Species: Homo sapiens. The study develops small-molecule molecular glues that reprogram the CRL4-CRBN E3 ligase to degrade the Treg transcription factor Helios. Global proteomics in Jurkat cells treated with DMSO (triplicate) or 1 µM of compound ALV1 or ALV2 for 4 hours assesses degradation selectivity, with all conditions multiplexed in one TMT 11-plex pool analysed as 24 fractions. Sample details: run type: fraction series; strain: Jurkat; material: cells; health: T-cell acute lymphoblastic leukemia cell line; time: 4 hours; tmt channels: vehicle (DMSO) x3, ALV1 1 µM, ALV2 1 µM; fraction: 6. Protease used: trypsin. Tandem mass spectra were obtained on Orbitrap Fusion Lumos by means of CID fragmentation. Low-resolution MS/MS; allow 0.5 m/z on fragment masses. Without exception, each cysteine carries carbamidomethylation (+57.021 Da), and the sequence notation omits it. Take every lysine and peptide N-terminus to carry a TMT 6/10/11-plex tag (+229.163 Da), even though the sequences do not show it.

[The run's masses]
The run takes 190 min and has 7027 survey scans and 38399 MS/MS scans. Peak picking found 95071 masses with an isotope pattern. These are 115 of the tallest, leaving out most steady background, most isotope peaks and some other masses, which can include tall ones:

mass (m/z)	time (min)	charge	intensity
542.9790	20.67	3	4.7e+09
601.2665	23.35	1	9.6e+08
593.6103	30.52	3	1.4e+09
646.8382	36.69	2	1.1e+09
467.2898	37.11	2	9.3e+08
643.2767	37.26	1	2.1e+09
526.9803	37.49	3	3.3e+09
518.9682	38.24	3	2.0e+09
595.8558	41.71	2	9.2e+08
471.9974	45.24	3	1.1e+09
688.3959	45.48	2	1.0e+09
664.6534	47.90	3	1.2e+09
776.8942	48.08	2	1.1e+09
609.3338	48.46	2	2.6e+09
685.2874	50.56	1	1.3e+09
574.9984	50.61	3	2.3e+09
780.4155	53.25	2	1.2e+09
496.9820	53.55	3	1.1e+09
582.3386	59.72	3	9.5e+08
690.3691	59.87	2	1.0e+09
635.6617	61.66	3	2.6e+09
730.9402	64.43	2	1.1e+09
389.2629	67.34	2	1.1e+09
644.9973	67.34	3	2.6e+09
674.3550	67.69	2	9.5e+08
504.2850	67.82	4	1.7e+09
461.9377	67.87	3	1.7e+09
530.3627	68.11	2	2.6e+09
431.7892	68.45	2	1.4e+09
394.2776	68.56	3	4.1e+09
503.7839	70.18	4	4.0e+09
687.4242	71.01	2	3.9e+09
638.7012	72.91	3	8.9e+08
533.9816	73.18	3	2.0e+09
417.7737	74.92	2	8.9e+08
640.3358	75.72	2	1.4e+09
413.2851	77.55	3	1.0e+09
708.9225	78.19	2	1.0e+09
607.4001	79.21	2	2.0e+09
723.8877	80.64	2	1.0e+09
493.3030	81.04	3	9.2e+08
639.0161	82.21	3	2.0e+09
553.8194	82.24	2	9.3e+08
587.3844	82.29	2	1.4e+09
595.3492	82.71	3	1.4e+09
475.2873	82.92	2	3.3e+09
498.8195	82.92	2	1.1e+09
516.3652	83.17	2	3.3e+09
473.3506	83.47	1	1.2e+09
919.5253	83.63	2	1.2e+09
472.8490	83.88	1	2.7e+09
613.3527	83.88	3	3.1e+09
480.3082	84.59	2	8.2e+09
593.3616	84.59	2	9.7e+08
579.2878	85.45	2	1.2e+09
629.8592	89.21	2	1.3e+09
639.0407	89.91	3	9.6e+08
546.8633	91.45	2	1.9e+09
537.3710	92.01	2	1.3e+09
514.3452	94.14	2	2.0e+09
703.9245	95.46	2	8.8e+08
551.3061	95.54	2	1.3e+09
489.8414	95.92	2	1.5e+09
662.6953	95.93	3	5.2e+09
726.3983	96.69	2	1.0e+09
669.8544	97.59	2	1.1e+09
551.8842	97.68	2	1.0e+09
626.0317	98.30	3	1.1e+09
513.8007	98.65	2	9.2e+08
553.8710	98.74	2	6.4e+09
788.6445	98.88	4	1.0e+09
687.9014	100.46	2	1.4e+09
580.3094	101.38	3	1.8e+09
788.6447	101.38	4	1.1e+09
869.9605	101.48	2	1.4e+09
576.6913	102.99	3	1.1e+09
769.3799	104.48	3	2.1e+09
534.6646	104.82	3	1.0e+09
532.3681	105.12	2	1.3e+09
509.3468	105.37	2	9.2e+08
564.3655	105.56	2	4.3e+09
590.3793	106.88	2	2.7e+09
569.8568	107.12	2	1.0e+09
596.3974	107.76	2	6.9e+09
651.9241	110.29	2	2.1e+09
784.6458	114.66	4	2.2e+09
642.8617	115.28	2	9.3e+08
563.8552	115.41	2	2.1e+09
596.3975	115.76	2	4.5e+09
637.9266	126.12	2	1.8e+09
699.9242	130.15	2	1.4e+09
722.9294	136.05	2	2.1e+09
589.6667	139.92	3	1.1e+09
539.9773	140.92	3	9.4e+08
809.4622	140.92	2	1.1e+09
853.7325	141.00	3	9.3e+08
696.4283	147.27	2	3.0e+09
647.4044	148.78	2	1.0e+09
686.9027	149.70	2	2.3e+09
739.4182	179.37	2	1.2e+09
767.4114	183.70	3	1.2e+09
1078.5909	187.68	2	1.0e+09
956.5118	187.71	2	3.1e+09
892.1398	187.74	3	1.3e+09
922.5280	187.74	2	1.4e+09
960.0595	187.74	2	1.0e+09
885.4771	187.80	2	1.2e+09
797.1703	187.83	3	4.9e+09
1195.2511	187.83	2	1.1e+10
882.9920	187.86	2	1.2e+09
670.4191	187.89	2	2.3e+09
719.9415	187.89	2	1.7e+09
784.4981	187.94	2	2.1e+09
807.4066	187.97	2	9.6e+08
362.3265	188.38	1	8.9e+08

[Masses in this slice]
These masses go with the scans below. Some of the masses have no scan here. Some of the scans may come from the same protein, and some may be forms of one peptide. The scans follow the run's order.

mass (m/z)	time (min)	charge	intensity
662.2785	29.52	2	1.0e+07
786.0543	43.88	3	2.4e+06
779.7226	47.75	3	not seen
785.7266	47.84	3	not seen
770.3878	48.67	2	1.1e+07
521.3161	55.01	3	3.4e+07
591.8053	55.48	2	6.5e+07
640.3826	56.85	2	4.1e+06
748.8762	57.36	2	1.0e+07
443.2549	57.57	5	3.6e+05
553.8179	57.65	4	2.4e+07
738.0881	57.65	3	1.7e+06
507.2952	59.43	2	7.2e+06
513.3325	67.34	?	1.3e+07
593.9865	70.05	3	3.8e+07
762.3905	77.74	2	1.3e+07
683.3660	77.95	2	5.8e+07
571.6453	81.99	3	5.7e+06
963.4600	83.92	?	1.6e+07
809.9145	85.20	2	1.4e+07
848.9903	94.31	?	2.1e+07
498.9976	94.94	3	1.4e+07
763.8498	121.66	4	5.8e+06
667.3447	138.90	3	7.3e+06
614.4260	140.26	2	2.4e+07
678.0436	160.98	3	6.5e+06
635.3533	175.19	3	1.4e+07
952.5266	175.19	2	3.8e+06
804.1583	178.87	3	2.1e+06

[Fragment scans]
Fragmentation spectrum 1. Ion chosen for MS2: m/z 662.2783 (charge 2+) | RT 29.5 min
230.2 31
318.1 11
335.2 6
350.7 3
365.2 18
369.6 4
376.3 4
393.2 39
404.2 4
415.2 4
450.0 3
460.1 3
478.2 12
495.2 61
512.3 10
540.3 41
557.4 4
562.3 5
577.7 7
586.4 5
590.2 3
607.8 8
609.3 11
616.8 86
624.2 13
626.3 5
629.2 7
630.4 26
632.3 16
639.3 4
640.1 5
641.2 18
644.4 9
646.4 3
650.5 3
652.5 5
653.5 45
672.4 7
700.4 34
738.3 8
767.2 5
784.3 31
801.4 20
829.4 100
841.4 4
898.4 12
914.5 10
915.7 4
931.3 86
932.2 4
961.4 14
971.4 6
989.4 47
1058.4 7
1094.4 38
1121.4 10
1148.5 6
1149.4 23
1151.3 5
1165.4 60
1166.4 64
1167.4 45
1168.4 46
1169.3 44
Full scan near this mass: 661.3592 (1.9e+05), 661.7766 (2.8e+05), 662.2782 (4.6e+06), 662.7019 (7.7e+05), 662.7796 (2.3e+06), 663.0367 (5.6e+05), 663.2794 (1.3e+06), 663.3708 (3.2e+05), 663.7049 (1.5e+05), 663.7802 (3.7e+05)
Fragment assignments:
y2 +CR	335.2
y3 +C	495.2
y4 +E	624.2
y5 +C	784.3
y6 +F	931.3
b1 +Y	393.2
b2 +F	540.3
b3 +C	700.4
b4 +E	829.4
b5 +C	989.4
b6 +C	1149.4
y2-17	318.1
y3-17	478.2
y5-17	767.2
b5-18	971.4
a1	365.2
a2	512.3
a3	672.4
a4	801.4
a5	961.4
a6	1121.4
parent-18(2+)	653.5
y6 M+1	932.2
Best candidate: YFCECCR (99%)
Protein: NEDD8 ultimate buster 1 (NUB1, Q9Y5A7)

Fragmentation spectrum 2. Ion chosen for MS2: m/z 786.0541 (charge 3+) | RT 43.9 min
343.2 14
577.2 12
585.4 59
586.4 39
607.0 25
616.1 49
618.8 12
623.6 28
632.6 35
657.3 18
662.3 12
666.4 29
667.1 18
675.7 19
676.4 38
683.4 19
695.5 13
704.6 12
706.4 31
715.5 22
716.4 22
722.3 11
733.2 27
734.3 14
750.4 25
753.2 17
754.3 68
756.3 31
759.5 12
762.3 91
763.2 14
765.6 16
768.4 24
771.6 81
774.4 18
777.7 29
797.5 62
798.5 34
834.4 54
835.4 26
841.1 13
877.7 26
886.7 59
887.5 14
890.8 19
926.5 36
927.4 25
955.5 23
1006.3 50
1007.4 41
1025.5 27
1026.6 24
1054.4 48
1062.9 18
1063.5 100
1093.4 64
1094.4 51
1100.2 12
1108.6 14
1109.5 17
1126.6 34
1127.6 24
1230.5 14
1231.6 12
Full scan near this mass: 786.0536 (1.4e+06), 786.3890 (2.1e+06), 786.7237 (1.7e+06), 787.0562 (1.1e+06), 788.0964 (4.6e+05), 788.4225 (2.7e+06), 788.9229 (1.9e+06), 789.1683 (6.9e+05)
Fragment assignments:
y5	577.2
y6 +V	676.4
y8 +TG	834.4
y10 +GD	1006.3
y11 +S	1093.4
y12 +H	1230.5
y12(2+)	616.1
y13(2+) +T	666.4
y17(2+)	886.7
b1 +I	343.2
b3 +IE	585.4
b5 +PN(deam)	797.5
b6 +E	926.5
b7 +V	1025.5
b8 +T	1126.6
b9(2+) +H	632.6
b10(2+) +S	675.7
b11(2+) +G	704.6
b12(2+) +D	762.3
b14(2+) +TG	841.1
b15(2+) +V	890.8
b18(2+) +ETD	1062.9
b8-18	1108.6
b8-17	1109.5
b11-18(2+)	695.5
b5 M+1	798.5
y8 M+1	835.4
b6 M+1	927.4
y11 M+1	1094.4
b8 M+1	1127.6
y12 M+1	1231.6
Best candidate: IIEPN(deam)EVTHSGDTGVETDGR (95%)
Protein: Isoform 3 of Xaa-Pro aminopeptidase 1 (XPNPEP1, Q9NQW7-3)

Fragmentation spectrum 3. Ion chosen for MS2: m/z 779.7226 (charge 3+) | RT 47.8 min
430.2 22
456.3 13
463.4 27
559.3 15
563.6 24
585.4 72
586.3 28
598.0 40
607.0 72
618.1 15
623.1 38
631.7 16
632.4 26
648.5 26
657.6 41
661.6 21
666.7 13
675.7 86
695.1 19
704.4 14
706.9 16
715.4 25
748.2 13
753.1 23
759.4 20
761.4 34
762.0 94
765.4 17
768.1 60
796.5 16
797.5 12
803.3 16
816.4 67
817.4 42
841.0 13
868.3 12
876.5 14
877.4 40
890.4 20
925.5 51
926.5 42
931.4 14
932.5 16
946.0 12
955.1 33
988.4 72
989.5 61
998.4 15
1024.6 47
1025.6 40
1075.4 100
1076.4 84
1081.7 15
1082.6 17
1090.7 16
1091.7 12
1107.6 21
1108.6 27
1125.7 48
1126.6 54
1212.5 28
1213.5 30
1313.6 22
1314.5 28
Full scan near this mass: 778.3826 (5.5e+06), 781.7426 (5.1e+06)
Fragment assignments:
y4	430.2
y5 +E	559.3
y7 +GV	715.4
y8 +T	816.4
y9 +D	931.4
y10 +G	988.4
y11 +S	1075.4
y12 +H	1212.5
y12(2+)	607.0
y13 +T	1313.6
y13(2+)	657.6
y14(2+) +V	706.9
y17(2+) +PNE	877.4
b2 +II	456.3
b3 +E	585.4
b5 +PN	796.5
b6 +E	925.5
b7 +V	1024.6
b8 +T	1125.7
b10(2+) +HS	675.7
b11(2+) +G	704.4
b12(2+) +D	761.4
y18-18(2+)	932.5
b8-18	1107.6
b8-17	1108.6
b11-18(2+)	695.1
b3 M+1	586.3
y8 M+1	817.4
y11 M+1	1076.4
Best candidate: IIEPNEVTHSGDTGVETD(-h2o)GR (45%); or IIEPNEVTHSGDTGVET(-h2o)DGR (35%); or another sequence or form (20%)
Too few site-determining ions to place the modification firmly.
Protein: Isoform 3 of Xaa-Pro aminopeptidase 1 (XPNPEP1, Q9NQW7-3)

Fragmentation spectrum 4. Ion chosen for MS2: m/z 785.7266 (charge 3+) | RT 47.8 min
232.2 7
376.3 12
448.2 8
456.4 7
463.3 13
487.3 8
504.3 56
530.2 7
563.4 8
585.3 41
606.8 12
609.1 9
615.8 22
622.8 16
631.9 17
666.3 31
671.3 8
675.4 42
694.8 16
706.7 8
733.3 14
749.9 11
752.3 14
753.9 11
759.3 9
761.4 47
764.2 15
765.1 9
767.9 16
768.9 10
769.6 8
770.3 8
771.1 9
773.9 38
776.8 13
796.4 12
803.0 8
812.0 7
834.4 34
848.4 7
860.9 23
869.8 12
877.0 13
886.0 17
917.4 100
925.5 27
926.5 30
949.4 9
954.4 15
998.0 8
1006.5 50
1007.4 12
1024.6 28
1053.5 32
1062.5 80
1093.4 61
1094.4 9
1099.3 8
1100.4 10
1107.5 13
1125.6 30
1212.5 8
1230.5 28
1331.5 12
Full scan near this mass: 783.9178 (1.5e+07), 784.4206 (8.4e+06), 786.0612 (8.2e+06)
Compared with scan 2, the neutral mass is about 0.98 Da lighter. Recurring here: scan 2's b10(2+), b18(2+), y8, y10, y11, y12, y12(2+) and y13(2+).
Fragment assignments:
y2 +GR	232.2
y4 +TD	448.2
y7 +GVE	733.3
y8 +T	834.4
y9 +D	949.4
y10 +G	1006.5
y11 +S	1093.4
y12 +H	1230.5
y12(2+)	615.8
y13 +T	1331.5
y13(2+)	666.3
y17(2+)	886.0
b2 +II	456.4
b3 +E	585.3
b5 +PN	796.4
b6 +E	925.5
b7 +V	1024.6
b8 +T	1125.6
b9(2+) +H	631.9
b10(2+) +S	675.4
b12(2+) +GD	761.4
b13(2+) +T	812.0
b16(2+) +GVE	954.4
b18(2+) +TD	1062.5
y12-18	1212.5
y12-18(2+)	606.8
y14-18(2+)	706.7
y17-18(2+)	877.0
y19-18(2+)	998.0
b8-18	1107.5
b12-18(2+)	752.3
b13-18(2+)	803.0
b18-18(2+)	1053.5
y10 M+1	1007.4
y11 M+1	1094.4
Best candidate: IIEPNEVTHSGDTGVETDGR (99%)
Protein: Isoform 3 of Xaa-Pro aminopeptidase 1 (XPNPEP1, Q9NQW7-3)

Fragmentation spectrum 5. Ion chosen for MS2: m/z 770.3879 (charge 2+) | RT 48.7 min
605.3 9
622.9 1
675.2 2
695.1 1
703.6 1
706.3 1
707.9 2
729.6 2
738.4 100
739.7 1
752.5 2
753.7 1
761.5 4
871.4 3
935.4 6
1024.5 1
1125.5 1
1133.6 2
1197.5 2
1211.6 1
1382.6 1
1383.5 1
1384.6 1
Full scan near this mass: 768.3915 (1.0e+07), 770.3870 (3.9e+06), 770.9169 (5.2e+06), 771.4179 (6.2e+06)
Fragment assignments:
y5	605.3
b6	935.4
b8 +YL	1211.6
parent-18(2+)	761.5
Best candidate: ISM(ox)ENDYLGPR (90%)
Protein: Junction-mediating and -regulatory protein (JMY, Q8N9B5)

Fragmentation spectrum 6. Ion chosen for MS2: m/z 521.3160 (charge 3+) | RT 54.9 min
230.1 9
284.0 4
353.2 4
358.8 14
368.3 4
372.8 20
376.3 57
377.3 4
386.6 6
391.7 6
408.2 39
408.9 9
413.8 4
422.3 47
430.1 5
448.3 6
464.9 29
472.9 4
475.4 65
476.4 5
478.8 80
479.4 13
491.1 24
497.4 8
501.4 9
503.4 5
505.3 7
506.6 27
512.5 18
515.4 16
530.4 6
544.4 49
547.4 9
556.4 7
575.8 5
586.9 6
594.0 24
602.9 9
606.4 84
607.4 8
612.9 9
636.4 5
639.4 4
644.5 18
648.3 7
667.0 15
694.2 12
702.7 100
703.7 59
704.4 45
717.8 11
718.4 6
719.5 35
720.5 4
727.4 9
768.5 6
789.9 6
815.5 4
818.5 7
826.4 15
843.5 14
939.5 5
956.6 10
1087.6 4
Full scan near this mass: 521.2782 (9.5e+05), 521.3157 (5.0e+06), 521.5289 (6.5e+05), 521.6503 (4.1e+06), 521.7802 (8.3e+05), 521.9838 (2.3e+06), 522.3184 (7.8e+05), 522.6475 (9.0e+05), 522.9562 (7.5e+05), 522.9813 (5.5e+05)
Fragment assignments:
y1 +K	376.3
y2 +V	475.4
y3 +M	606.4
y4 +I	719.5
y5 +V	818.5
b4(2+)	372.8
b5 +V	843.5
b5(2+)	422.3
b6 +I	956.6
b6(2+)	478.8
b7 +M	1087.6
b7(2+)	544.4
b8(2+) +V	594.0
b4-17	727.4
b6-17	939.5
a3	556.4
parent-18(3+)	515.4
y1 M+1	377.3
y2 M+1	476.4
y3 M+1	607.4
y4 M+1	720.5
Best candidate: RPTCVIMVK (99%)
Protein: H/ACA ribonucleoprotein complex subunit 2 (NHP2, Q9NX24)

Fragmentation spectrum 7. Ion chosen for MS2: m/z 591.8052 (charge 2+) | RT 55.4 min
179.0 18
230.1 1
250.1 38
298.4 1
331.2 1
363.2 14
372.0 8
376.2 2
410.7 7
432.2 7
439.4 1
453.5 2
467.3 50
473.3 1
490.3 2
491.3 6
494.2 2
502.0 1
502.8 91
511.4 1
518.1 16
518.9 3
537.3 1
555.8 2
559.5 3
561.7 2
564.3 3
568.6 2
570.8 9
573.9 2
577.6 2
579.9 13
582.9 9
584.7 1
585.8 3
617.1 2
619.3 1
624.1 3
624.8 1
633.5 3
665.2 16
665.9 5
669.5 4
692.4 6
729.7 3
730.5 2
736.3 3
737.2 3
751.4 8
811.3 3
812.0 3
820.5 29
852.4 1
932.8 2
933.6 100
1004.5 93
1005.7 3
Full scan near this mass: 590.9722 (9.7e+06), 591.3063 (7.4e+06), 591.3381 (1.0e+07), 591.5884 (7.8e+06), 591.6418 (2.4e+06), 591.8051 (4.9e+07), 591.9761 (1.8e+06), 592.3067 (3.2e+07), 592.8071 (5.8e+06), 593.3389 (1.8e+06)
Fragment assignments:
y1 +C	179.0
y2 +A	250.1
y3 +I	363.2
y4 +Q	491.3
y6 +PY	751.4
b2 +TT	432.2
b4 +PY	692.4
b5 +Q	820.5
b6 +I	933.6
b7 +A	1004.5
parent-18(2+)	582.9
b7 M+1	1005.7
Best candidate: TTPYQIAC (99%)
Protein: Threonine--tRNA ligase 1, cytoplasmic (TARS1, P26639)

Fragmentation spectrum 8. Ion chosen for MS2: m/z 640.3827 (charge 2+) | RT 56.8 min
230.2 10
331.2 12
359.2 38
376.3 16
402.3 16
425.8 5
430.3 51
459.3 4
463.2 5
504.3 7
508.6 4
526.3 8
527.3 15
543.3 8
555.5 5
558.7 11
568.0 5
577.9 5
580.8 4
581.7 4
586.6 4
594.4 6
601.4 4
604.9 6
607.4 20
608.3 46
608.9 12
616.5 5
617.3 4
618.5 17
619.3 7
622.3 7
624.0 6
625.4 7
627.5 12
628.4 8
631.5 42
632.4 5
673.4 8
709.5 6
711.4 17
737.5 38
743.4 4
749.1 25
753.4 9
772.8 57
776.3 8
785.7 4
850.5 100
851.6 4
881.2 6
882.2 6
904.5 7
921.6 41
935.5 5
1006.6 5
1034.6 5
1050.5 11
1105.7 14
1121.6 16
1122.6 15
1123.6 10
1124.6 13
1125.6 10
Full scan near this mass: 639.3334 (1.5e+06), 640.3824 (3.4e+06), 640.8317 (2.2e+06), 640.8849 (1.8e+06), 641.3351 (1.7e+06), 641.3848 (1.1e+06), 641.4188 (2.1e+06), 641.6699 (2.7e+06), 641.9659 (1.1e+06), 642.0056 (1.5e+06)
Fragment assignments:
y5	543.3
y7 +PL	753.4
y8 +P	850.5
y8(2+)	425.8
y9 +A	921.6
b1 +E	359.2
b2 +A	430.3
b3 +P	527.3
b5 +PL	737.5
b7 +PT	935.5
b8 +V	1034.6
b9 +A	1105.7
y5-17	526.3
y9-17	904.5
a1	331.2
a2	402.3
a5	709.5
a8	1006.6
parent-18(2+)	631.5
y8 M+1	851.6
Best candidate: EAPPLPTVAR (99%)
Protein: Serine/threonine-protein phosphatase 6 regulatory subunit 2 (PPP6R2, O75170)

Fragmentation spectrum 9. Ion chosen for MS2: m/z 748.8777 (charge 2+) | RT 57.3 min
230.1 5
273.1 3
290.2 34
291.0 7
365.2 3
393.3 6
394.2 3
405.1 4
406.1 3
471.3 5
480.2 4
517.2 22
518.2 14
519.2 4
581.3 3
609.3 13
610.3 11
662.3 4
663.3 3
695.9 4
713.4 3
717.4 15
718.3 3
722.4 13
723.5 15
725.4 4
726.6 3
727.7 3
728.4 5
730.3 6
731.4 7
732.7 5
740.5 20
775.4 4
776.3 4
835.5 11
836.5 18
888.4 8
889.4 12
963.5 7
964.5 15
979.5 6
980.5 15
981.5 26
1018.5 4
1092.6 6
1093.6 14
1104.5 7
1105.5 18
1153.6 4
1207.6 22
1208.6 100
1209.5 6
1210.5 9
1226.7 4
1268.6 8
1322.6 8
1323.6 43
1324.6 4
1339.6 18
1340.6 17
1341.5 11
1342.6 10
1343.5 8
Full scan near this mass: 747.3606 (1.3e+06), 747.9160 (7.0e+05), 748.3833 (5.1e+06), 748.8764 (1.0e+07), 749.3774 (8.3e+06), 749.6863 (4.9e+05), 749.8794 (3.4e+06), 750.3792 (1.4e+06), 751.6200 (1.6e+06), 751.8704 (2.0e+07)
Fragment assignments:
y2 +DR	290.2
y3 +D	405.1
y5 +QE	662.3
y6 +L	775.4
y7 +L	888.4
y9 +SE	1104.5
b1 +Y	393.3
b2 +S	480.2
b3 +E	609.3
b4 +L	722.4
b5 +L	835.5
b6 +Q	963.5
b7 +E	1092.6
b8 +D	1207.6
b9 +D	1322.6
y2-17	273.1
y4-17	517.2
a1	365.2
a3	581.3
Best candidate: YSELLQEDDR (99%)
Protein: Probable ATP-dependent RNA helicase DDX60 (DDX60, Q8IY21)

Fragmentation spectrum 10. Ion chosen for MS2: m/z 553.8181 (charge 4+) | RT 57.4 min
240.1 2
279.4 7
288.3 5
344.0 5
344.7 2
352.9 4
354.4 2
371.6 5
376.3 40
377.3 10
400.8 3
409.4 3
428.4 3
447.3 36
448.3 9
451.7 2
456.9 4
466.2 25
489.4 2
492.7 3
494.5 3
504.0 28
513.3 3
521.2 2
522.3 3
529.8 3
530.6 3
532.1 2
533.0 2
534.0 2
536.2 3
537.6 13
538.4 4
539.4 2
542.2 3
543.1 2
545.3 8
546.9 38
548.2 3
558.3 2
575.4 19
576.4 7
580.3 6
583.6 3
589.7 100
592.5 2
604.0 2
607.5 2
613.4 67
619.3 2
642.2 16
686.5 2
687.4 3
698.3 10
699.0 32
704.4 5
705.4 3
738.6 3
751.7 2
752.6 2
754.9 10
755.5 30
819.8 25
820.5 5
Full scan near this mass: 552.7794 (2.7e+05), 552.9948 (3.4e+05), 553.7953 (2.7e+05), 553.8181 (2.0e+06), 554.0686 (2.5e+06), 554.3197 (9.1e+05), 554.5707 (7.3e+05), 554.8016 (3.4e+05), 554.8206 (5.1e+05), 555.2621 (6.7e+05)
Fragment assignments:
y1 +K	376.3
y2 +A	447.3
y3 +Q	575.4
y4 +E	704.4
b3 +GPE	513.3
b10(2+)	642.2
b11(2+) +L	698.3
b12(2+) +L	754.9
b12(3+)	504.0
b13(2+) +E	819.8
b13(3+)	546.9
b14(3+) +Q	589.7
b15(3+) +A	613.4
b11(3+) or y6(2+)	466.2
y1 M+1	377.3
y2 M+1	448.3
y3 M+1	576.4
y4 M+1	705.4
Best candidate: GPEGHPLHEVLLEQAK (99%)
Protein: Complex I intermediate-associated protein 30, mitochondrial (NDUFAF1, Q9Y375)

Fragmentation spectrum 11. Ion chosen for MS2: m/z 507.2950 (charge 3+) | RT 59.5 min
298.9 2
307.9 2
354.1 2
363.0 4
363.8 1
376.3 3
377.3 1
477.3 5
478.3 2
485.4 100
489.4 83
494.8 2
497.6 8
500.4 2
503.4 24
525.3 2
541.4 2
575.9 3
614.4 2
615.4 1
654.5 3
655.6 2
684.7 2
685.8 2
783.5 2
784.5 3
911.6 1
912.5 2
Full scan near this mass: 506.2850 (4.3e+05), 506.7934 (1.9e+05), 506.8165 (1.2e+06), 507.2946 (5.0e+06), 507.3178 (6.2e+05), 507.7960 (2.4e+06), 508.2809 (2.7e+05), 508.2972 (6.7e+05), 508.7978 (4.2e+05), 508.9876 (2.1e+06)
Fragment assignments: nothing assigned
Best candidate: unidentified

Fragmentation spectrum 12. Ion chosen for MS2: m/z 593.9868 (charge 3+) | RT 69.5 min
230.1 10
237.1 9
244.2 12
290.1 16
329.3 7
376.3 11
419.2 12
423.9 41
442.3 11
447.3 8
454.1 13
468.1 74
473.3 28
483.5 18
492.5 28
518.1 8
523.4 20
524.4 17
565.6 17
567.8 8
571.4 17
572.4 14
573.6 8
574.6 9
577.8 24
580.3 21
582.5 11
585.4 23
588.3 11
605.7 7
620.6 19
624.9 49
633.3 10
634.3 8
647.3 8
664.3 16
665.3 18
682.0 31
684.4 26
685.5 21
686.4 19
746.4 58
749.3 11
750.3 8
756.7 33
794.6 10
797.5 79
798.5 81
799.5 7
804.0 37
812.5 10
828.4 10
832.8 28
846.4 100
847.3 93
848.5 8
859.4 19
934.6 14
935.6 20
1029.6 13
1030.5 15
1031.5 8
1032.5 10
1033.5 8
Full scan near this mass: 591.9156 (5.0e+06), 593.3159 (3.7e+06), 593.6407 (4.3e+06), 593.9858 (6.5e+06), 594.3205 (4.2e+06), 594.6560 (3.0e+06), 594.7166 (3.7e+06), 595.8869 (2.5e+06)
Fragment assignments:
y2 +DR	290.1
y3 +E	419.2
y6 +SQD	749.3
y7 +P	846.4
y7(2+)	423.9
y8(2+) +H	492.5
y10(2+) +LI	605.7
b2 +LV	442.3
b3 +E	571.4
b4 +L	684.4
b5 +I	797.5
b6 +H	934.6
b6(2+)	468.1
b11(2+)	746.4
b12-18(2+)	794.6
parent-18(3+)	588.3
Best candidate: LVELIHPSQDEDR (99%)
Protein: Serine/threonine-protein phosphatase 6 regulatory subunit 2 (PPP6R2, O75170)

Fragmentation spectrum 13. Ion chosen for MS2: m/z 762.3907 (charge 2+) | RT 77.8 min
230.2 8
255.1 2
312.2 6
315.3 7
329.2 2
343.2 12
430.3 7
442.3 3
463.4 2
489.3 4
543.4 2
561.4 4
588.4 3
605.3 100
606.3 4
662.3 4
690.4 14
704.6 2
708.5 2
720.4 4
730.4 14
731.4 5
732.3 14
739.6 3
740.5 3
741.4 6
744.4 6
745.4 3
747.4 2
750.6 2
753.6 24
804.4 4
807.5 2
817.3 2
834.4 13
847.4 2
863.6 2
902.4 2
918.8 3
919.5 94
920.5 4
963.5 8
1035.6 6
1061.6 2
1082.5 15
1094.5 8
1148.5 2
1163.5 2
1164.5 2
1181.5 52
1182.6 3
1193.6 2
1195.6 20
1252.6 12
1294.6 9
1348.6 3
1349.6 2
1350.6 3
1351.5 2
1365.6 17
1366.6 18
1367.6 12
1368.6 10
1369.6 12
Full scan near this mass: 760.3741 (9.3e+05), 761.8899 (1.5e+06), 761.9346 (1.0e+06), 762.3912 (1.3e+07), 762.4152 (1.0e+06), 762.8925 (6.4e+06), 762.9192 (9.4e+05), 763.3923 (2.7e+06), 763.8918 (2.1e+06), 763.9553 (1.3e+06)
Against scan 5, the neutral mass is about 15.99 Da lighter. Recurring here: scan 5's y5. Moved by the same mass: that scan's b6 to 919.5, b8 to 1195.6.
Fragment assignments:
y3 +GPR	329.2
y4 +L	442.3
y5 +Y	605.3
y6 +D	720.4
y7 +N	834.4
y8 +E	963.5
y9 +M	1094.5
y10 +S	1181.5
b1 +I	343.2
b2 +S	430.3
b3 +M	561.4
b4 +E	690.4
b5 +N	804.4
b6 +D	919.5
b7 +Y	1082.5
b8 +L	1195.6
b9 +G	1252.6
y2-17	255.1
y3-17	312.2
y5-17	588.4
y7-17	817.3
y10-18	1163.5
b3-18	543.4
b6-17	902.4
a1	315.3
a4	662.3
parent-18(2+)	753.6
y5 M+1	606.3
b6 M+1	920.5
y10 M+1	1182.6
Best candidate: ISMENDYLGPR (99%)
Protein: Junction-mediating and -regulatory protein (JMY, Q8N9B5)

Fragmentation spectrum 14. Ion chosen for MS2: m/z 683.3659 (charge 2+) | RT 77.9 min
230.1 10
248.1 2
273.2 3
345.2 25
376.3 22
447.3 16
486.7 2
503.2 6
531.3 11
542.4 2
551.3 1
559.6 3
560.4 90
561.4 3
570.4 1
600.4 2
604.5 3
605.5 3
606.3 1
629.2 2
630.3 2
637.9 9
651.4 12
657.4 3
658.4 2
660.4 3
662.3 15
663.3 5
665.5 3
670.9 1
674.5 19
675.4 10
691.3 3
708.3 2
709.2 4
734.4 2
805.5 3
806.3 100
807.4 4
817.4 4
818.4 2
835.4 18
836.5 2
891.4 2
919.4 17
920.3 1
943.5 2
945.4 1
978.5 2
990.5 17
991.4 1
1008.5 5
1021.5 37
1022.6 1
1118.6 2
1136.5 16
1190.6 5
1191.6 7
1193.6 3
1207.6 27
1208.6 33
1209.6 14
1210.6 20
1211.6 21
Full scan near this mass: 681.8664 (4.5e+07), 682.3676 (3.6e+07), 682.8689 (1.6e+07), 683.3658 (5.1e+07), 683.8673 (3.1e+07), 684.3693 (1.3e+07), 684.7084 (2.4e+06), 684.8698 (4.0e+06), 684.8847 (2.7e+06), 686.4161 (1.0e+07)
Fragment assignments:
y1 +K	376.3
y2 +A	447.3
y3 +L	560.4
y4 +D	675.4
y5 +C	835.4
y6 +W	1021.5
b1 +D	345.2
b2 +W	531.3
b3 +C	691.3
b4 +D	806.3
b5 +L	919.4
b6 +A	990.5
y4-18	657.4
y5-18	817.4
a2	503.2
parent-18(2+)	674.5
y3 M+1	561.4
b4 M+1	807.4
y5 M+1	836.5
b5 M+1	920.3
b6 M+1	991.4
y6 M+1	1022.6
Best candidate: DWCDLAK (99%)
Protein: DNA polymerase alpha catalytic subunit (POLA1, P09884)

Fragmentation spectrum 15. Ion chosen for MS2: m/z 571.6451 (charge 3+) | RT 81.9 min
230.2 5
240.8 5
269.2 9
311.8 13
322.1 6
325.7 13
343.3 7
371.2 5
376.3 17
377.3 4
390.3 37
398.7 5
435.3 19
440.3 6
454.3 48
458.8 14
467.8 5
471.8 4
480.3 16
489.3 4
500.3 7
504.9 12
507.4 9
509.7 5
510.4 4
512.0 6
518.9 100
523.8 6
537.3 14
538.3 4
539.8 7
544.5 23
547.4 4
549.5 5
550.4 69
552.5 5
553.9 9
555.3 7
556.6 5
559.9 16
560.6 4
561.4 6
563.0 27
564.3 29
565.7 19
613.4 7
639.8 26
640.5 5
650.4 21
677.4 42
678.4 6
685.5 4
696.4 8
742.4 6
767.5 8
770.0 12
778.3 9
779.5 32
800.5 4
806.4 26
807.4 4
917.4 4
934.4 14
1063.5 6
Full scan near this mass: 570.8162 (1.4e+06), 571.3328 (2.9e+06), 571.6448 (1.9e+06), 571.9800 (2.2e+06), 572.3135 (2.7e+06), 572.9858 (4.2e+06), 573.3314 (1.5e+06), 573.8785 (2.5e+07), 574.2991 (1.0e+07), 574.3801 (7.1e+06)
Fragment assignments:
y2 +M(ox)R	322.1
y3 +L	435.3
y4 +E	564.3
y5 +L	677.4
y6 +E	806.4
y7 +Q	934.4
y7(2+)	467.8
y8 +E	1063.5
b1 +I	343.3
b2 +H	480.3
b2(2+)	240.8
b3 +G	537.3
b3(2+)	269.2
b4 +L	650.4
b4(2+)	325.7
b5 +E	779.5
b5(2+)	390.3
b6(2+) +Q	454.3
b7(2+) +E	518.9
b9(2+) +LE	639.8
b10(2+) +L	696.4
b11(2+) +M(ox)	770.0
y7-17	917.4
y7-18(2+)	458.8
parent-18(3+)	565.7
b3 M+1	538.3
y5 M+1	678.4
y6 M+1	807.4
Best candidate: IHGLEQELELM(ox)R (99%)
Protein: 5-azacytidine-induced protein 2 (AZI2, Q9H6S1)

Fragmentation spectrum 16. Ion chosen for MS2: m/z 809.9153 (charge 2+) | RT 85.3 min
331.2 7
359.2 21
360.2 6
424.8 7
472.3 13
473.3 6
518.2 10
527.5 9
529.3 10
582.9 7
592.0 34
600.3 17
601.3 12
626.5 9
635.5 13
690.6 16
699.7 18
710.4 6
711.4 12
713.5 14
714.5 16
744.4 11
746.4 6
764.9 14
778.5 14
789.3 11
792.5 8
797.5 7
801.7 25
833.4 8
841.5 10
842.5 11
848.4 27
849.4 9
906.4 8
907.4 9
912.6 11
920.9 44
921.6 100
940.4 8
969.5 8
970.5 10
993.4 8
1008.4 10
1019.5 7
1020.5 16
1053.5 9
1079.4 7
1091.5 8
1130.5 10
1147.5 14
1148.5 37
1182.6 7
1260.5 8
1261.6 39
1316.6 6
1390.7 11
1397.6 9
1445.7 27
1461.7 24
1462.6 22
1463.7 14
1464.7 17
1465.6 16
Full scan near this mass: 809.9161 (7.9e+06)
Fragment assignments:
y5	778.5
y6 +Q	906.4
y7 +L	1019.5
y9 +GA	1147.5
y10 +L	1260.5
b1 +E	359.2
b2 +L	472.3
b3 +G	529.3
b4 +A	600.3
b5 +L	713.5
b6 +Q	841.5
b7 +Q	969.5
y9-17	1130.5
a1	331.2
b1 M+1	360.2
Best candidate: ELGALQQCWER (99%)
Protein: Tubulin epsilon and delta complex protein 1 (TEDC1, Q86SX3)

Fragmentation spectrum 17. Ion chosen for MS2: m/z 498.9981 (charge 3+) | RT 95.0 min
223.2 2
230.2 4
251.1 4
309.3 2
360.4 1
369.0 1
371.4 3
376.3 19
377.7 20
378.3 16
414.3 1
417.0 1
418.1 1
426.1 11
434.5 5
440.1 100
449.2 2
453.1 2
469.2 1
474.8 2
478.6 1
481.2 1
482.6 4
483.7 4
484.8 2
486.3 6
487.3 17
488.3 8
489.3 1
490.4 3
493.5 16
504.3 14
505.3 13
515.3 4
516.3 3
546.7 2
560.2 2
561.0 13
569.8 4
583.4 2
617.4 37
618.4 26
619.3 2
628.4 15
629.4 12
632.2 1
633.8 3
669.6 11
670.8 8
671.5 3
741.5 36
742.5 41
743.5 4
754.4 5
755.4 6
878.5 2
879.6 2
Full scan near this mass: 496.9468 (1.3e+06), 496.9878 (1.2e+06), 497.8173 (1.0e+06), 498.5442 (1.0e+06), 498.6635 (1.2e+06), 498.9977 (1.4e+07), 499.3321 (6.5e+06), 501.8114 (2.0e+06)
Fragment assignments:
y1 +K	376.3
y2 +Q	504.3
y3 +L	617.4
y3(2+)	309.3
y4 +H	754.4
y4(2+)	377.7
b3 +TAL	515.3
b4 +I	628.4
b5 +L	741.5
b5(2+)	371.4
b6 +H	878.5
b6(2+)	440.1
y2-18	486.3
a3 or b7-18(2+)	487.3
Best candidate: TALILHLQK (99%)
Protein: Probable ATP-dependent RNA helicase DDX60 (DDX60, Q8IY21)

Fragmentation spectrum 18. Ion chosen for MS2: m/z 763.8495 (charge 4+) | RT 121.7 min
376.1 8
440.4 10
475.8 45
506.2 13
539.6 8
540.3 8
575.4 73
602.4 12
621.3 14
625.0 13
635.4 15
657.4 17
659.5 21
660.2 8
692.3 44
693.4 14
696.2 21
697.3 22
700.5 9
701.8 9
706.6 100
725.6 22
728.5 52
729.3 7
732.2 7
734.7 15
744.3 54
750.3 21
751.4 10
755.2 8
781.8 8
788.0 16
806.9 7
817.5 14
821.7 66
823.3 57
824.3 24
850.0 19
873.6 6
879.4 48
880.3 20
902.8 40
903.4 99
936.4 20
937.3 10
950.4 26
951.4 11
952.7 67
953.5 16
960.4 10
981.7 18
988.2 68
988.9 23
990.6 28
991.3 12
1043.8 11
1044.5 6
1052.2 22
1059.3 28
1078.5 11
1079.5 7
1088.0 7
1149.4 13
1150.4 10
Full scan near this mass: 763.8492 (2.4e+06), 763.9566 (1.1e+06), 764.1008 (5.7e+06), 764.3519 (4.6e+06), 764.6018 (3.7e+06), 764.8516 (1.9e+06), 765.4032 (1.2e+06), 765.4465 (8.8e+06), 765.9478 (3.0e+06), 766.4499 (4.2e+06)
Fragment assignments:
y6	692.3
y7 +M	823.3
y8 +I	936.4
y12(2+)	660.2
y13(2+) +H	728.5
y14(2+) +W	821.7
y15(2+) +Y	902.8
y16(2+) +V	952.7
y17(2+) +A	988.2
y18(2+) +Q	1052.2
y19(2+) +A	1088.0
y19(3+)	725.6
b3 +FED	621.3
b4 +E	750.3
b5 +E	879.4
b6 +A	950.4
b6(2+)	475.8
b7 +Q	1078.5
b8 +A	1149.4
b8(2+)	575.4
b15(2+)	990.6
b17(3+) +HI	744.3
b19(3+) +MG	806.9
b21(3+) +EA	873.6
b4-18	732.2
y12(3+) or b5(2+)	440.4
y4 or b2	506.2
y5 or y16(3+)	635.4
b16(3+) or b10(2+)	706.6
y22(3+) or b20(3+)	850.0
y6 M+1	693.4
b4 M+1	751.4
y7 M+1	824.3
b5 M+1	880.3
y8 M+1	937.3
b6 M+1	951.4
b7 M+1	1079.5
b8 M+1	1150.4
Best candidate: FEDEEAQAVYWHSSAHIMGEAMER (99%)
Protein: Threonine--tRNA ligase 1, cytoplasmic (TARS1, P26639)

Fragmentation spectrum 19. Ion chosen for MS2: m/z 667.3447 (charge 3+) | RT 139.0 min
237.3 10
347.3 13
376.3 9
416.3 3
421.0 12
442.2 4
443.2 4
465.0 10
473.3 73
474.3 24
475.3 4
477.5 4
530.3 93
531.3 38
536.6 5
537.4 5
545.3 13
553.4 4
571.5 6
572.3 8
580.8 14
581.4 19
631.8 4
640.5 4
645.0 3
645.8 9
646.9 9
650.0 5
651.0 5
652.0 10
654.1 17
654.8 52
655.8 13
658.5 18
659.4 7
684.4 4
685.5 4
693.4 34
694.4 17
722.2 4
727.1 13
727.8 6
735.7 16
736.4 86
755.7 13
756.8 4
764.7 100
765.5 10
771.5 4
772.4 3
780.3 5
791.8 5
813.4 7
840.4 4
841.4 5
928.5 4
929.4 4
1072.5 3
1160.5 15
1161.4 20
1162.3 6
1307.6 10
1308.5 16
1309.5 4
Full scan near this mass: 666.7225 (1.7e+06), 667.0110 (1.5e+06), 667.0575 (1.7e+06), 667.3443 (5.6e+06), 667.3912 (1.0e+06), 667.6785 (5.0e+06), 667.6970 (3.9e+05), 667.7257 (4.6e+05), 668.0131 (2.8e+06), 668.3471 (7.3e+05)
Fragment assignments: nothing assigned
Best candidate: unassigned

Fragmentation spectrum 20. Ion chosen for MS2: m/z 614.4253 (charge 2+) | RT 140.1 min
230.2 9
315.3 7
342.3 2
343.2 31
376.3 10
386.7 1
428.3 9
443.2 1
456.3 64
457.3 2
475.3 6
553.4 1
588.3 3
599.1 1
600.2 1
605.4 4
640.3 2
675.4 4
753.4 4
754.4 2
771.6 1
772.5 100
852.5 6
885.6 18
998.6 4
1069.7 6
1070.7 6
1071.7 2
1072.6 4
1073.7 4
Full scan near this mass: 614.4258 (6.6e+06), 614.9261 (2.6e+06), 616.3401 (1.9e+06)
Fragment assignments:
y1 +K	376.3
y2 +V	475.3
y3 +L	588.3
y4 +S	675.4
y5 +P	772.5
y6 +I	885.6
b1 +L	343.2
b2 +I	456.3
b3 +P	553.4
b4 +S	640.3
b5 +L	753.4
b6 +V	852.5
a1	315.3
a2	428.3
parent-18(2+)	605.4
Best candidate: LIPSLVK (99%)
Protein: REST corepressor 2 (RCOR2, Q8IZ40)

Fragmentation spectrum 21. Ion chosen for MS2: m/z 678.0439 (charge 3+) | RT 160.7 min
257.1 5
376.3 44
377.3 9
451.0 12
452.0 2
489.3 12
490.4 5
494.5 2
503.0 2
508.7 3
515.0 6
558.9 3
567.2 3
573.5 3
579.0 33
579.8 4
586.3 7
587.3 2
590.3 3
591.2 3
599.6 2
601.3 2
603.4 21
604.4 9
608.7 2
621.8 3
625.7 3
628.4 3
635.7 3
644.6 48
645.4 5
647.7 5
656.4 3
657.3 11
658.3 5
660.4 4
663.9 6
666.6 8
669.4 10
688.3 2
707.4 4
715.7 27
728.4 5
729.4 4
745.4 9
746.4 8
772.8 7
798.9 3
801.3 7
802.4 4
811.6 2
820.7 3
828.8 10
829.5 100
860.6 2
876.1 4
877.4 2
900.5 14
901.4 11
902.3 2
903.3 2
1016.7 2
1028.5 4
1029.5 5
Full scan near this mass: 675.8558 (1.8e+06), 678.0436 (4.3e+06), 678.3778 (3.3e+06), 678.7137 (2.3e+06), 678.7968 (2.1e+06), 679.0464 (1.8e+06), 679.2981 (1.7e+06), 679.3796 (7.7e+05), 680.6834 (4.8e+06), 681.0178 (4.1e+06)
Fragment assignments:
y1 +K	376.3
y2 +I	489.3
y3 +N	603.4
y5 +AA	745.4
b4	688.3
b5 +L	801.3
b6 +V	900.5
b6(2+)	451.0
b7 +Q	1028.5
b8(2+) +Q	579.0
b9(2+) +M	644.6
b11(2+) +AA	715.7
y3-17	586.3
y4-18	656.4
y1 M+1	377.3
y2 M+1	490.4
y3-17 M+1	587.3
y3 M+1	604.4
b5 M+1	802.4
Best candidate: EEAELVQQMAANIK (99%)
Protein: Transmembrane protein 120B (TMEM120B, A0PK00)

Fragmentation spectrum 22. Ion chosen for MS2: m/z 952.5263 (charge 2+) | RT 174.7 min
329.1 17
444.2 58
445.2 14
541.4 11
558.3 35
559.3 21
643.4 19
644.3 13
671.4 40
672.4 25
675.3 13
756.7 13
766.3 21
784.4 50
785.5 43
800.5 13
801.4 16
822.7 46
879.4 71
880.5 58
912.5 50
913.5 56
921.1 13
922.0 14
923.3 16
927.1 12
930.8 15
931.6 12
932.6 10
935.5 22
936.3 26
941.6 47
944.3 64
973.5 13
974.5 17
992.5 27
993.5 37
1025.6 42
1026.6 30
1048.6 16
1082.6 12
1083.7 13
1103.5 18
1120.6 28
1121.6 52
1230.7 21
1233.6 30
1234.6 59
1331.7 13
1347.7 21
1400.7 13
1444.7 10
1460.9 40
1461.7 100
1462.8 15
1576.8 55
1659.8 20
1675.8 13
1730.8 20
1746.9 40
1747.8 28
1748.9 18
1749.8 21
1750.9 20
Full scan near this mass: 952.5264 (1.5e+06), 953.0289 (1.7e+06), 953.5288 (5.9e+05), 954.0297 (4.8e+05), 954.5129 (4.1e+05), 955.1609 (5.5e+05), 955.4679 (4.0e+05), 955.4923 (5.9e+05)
Fragment assignments:
y6	675.3
y8 +GF	879.4
y9 +L	992.5
y10 +Q	1120.6
y11 +L	1233.6
y13 +NL	1460.9
b1 +V	329.1
b2 +D	444.2
b3 +N	558.3
b4 +L	671.4
b5 +L	784.4
b6 +Q	912.5
b7 +L	1025.6
b8 +G	1082.6
y9-18	974.5
y10-17	1103.5
b5-18	766.3
a4	643.4
b2 M+1	445.2
b7 M+1	1026.6
Best candidate: VDNLLQLGFTAQEAR (99%)
Protein: NEDD8 ultimate buster 1 (NUB1, Q9Y5A7)

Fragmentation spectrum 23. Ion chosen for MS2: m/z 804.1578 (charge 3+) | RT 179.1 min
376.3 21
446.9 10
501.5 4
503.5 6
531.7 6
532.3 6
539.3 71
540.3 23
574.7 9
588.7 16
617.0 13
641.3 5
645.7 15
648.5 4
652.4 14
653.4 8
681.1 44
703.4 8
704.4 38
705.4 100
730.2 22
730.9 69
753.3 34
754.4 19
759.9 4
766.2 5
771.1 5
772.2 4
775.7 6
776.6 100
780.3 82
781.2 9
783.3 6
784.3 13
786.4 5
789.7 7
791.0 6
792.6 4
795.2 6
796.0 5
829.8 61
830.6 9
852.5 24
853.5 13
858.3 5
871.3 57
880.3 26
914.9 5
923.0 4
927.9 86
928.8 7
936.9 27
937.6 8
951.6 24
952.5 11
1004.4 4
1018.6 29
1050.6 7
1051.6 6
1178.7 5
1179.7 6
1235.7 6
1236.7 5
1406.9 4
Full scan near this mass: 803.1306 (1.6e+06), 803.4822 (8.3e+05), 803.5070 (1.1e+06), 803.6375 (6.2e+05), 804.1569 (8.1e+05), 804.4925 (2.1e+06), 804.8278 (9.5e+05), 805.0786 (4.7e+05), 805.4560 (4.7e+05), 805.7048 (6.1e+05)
Fragment assignments:
y1 +K	376.3
y2 +Y	539.3
y3 +L	652.4
y4 +T	753.3
y5 +V	852.5
y6 +V	951.6
y7 +V	1050.6
y9 +GA	1178.7
y10 +G	1235.7
y12(2+) +GI	703.4
y13(2+) +L	759.9
b4	641.3
b6(2+) +HN	446.9
b7(2+) +L	503.5
b9(2+) +GI	588.7
b10(2+) +G	617.0
b11(2+) +G	645.7
b12(2+) +A	681.1
b13(2+) +V	730.9
b14(2+) +V	780.3
b15(2+) +V	829.8
b16(2+) +T	880.3
b17(2+) +L	936.9
b18(2+) +Y	1018.6
b14-18(2+)	771.1
y2 M+1	540.3
y4 M+1	754.4
y5 M+1	853.5
y6 M+1	952.5
y10 M+1	1236.7
Best candidate: VALQHNLGIGGAVVVTLYK (99%)
Protein: Sterol carrier protein 2 (SCP2, P22307)

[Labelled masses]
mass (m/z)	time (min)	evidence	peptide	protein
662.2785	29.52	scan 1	YFCECCR	NUB1
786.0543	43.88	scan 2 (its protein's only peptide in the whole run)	IIEPN(deam)EVTHSGDTGVETDGR	XPNPEP1 (rests on one peptide)
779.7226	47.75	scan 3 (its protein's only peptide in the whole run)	IIEPNEVTHSGDTGVETD(-h2o)GR (site uncertain)	XPNPEP1 (rests on one peptide)
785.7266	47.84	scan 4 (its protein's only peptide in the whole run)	IIEPNEVTHSGDTGVETDGR	XPNPEP1 (rests on one peptide)
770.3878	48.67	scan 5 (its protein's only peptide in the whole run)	ISM(ox)ENDYLGPR	JMY (rests on one peptide)
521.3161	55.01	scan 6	RPTCVIMVK	NHP2
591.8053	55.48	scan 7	TTPYQIAC	TARS1
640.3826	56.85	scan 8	EAPPLPTVAR	PPP6R2
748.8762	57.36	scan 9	YSELLQEDDR	DDX60
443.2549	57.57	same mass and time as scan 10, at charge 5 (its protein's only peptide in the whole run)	GPEGHPLHEVLLEQAK	NDUFAF1 (rests on one peptide)
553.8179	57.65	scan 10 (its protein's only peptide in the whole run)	GPEGHPLHEVLLEQAK	NDUFAF1 (rests on one peptide)
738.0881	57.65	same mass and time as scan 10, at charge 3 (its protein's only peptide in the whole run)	GPEGHPLHEVLLEQAK	NDUFAF1 (rests on one peptide)
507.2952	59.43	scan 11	unknown	-
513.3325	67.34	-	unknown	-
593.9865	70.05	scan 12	LVELIHPSQDEDR	PPP6R2
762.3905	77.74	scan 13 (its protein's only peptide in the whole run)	ISMENDYLGPR	JMY (rests on one peptide)
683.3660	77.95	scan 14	DWCDLAK	POLA1
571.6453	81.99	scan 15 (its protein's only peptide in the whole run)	IHGLEQELELM(ox)R	AZI2 (rests on one peptide)
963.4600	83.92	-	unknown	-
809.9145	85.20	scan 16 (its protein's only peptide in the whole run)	ELGALQQCWER	TEDC1 (rests on one peptide)
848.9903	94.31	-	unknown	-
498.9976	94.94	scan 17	TALILHLQK	DDX60
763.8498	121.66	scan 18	FEDEEAQAVYWHSSAHIMGEAMER	TARS1
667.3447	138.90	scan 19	unknown	-
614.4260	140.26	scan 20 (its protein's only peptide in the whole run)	LIPSLVK	RCOR2 (rests on one peptide)
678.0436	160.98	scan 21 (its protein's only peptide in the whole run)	EEAELVQQMAANIK	TMEM120B (rests on one peptide)
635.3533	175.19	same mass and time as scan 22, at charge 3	VDNLLQLGFTAQEAR	NUB1
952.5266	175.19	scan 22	VDNLLQLGFTAQEAR	NUB1
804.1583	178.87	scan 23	VALQHNLGIGGAVVVTLYK	SCP2

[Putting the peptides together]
- Scans 1 and 22: 2 peptides of NEDD8 ultimate buster 1 (NUB1, Q9Y5A7). These scans cover residues 265-271 and 380-394 of its 615 residues.
- Scans 7 and 18: 2 peptides of Threonine--tRNA ligase 1, cytoplasmic (TARS1, P26639). These scans cover residues 100-107 and 144-167 of its 723 residues.
- Scans 8 and 12: 2 peptides of Serine/threonine-protein phosphatase 6 regulatory subunit 2 (PPP6R2, O75170). These scans cover residues 195-207 and 851-860 of its 966 residues.
- Scans 9 and 17: 2 peptides of Probable ATP-dependent RNA helicase DDX60 (DDX60, Q8IY21). These scans cover residues 105-113 and 683-692 of its 1712 residues.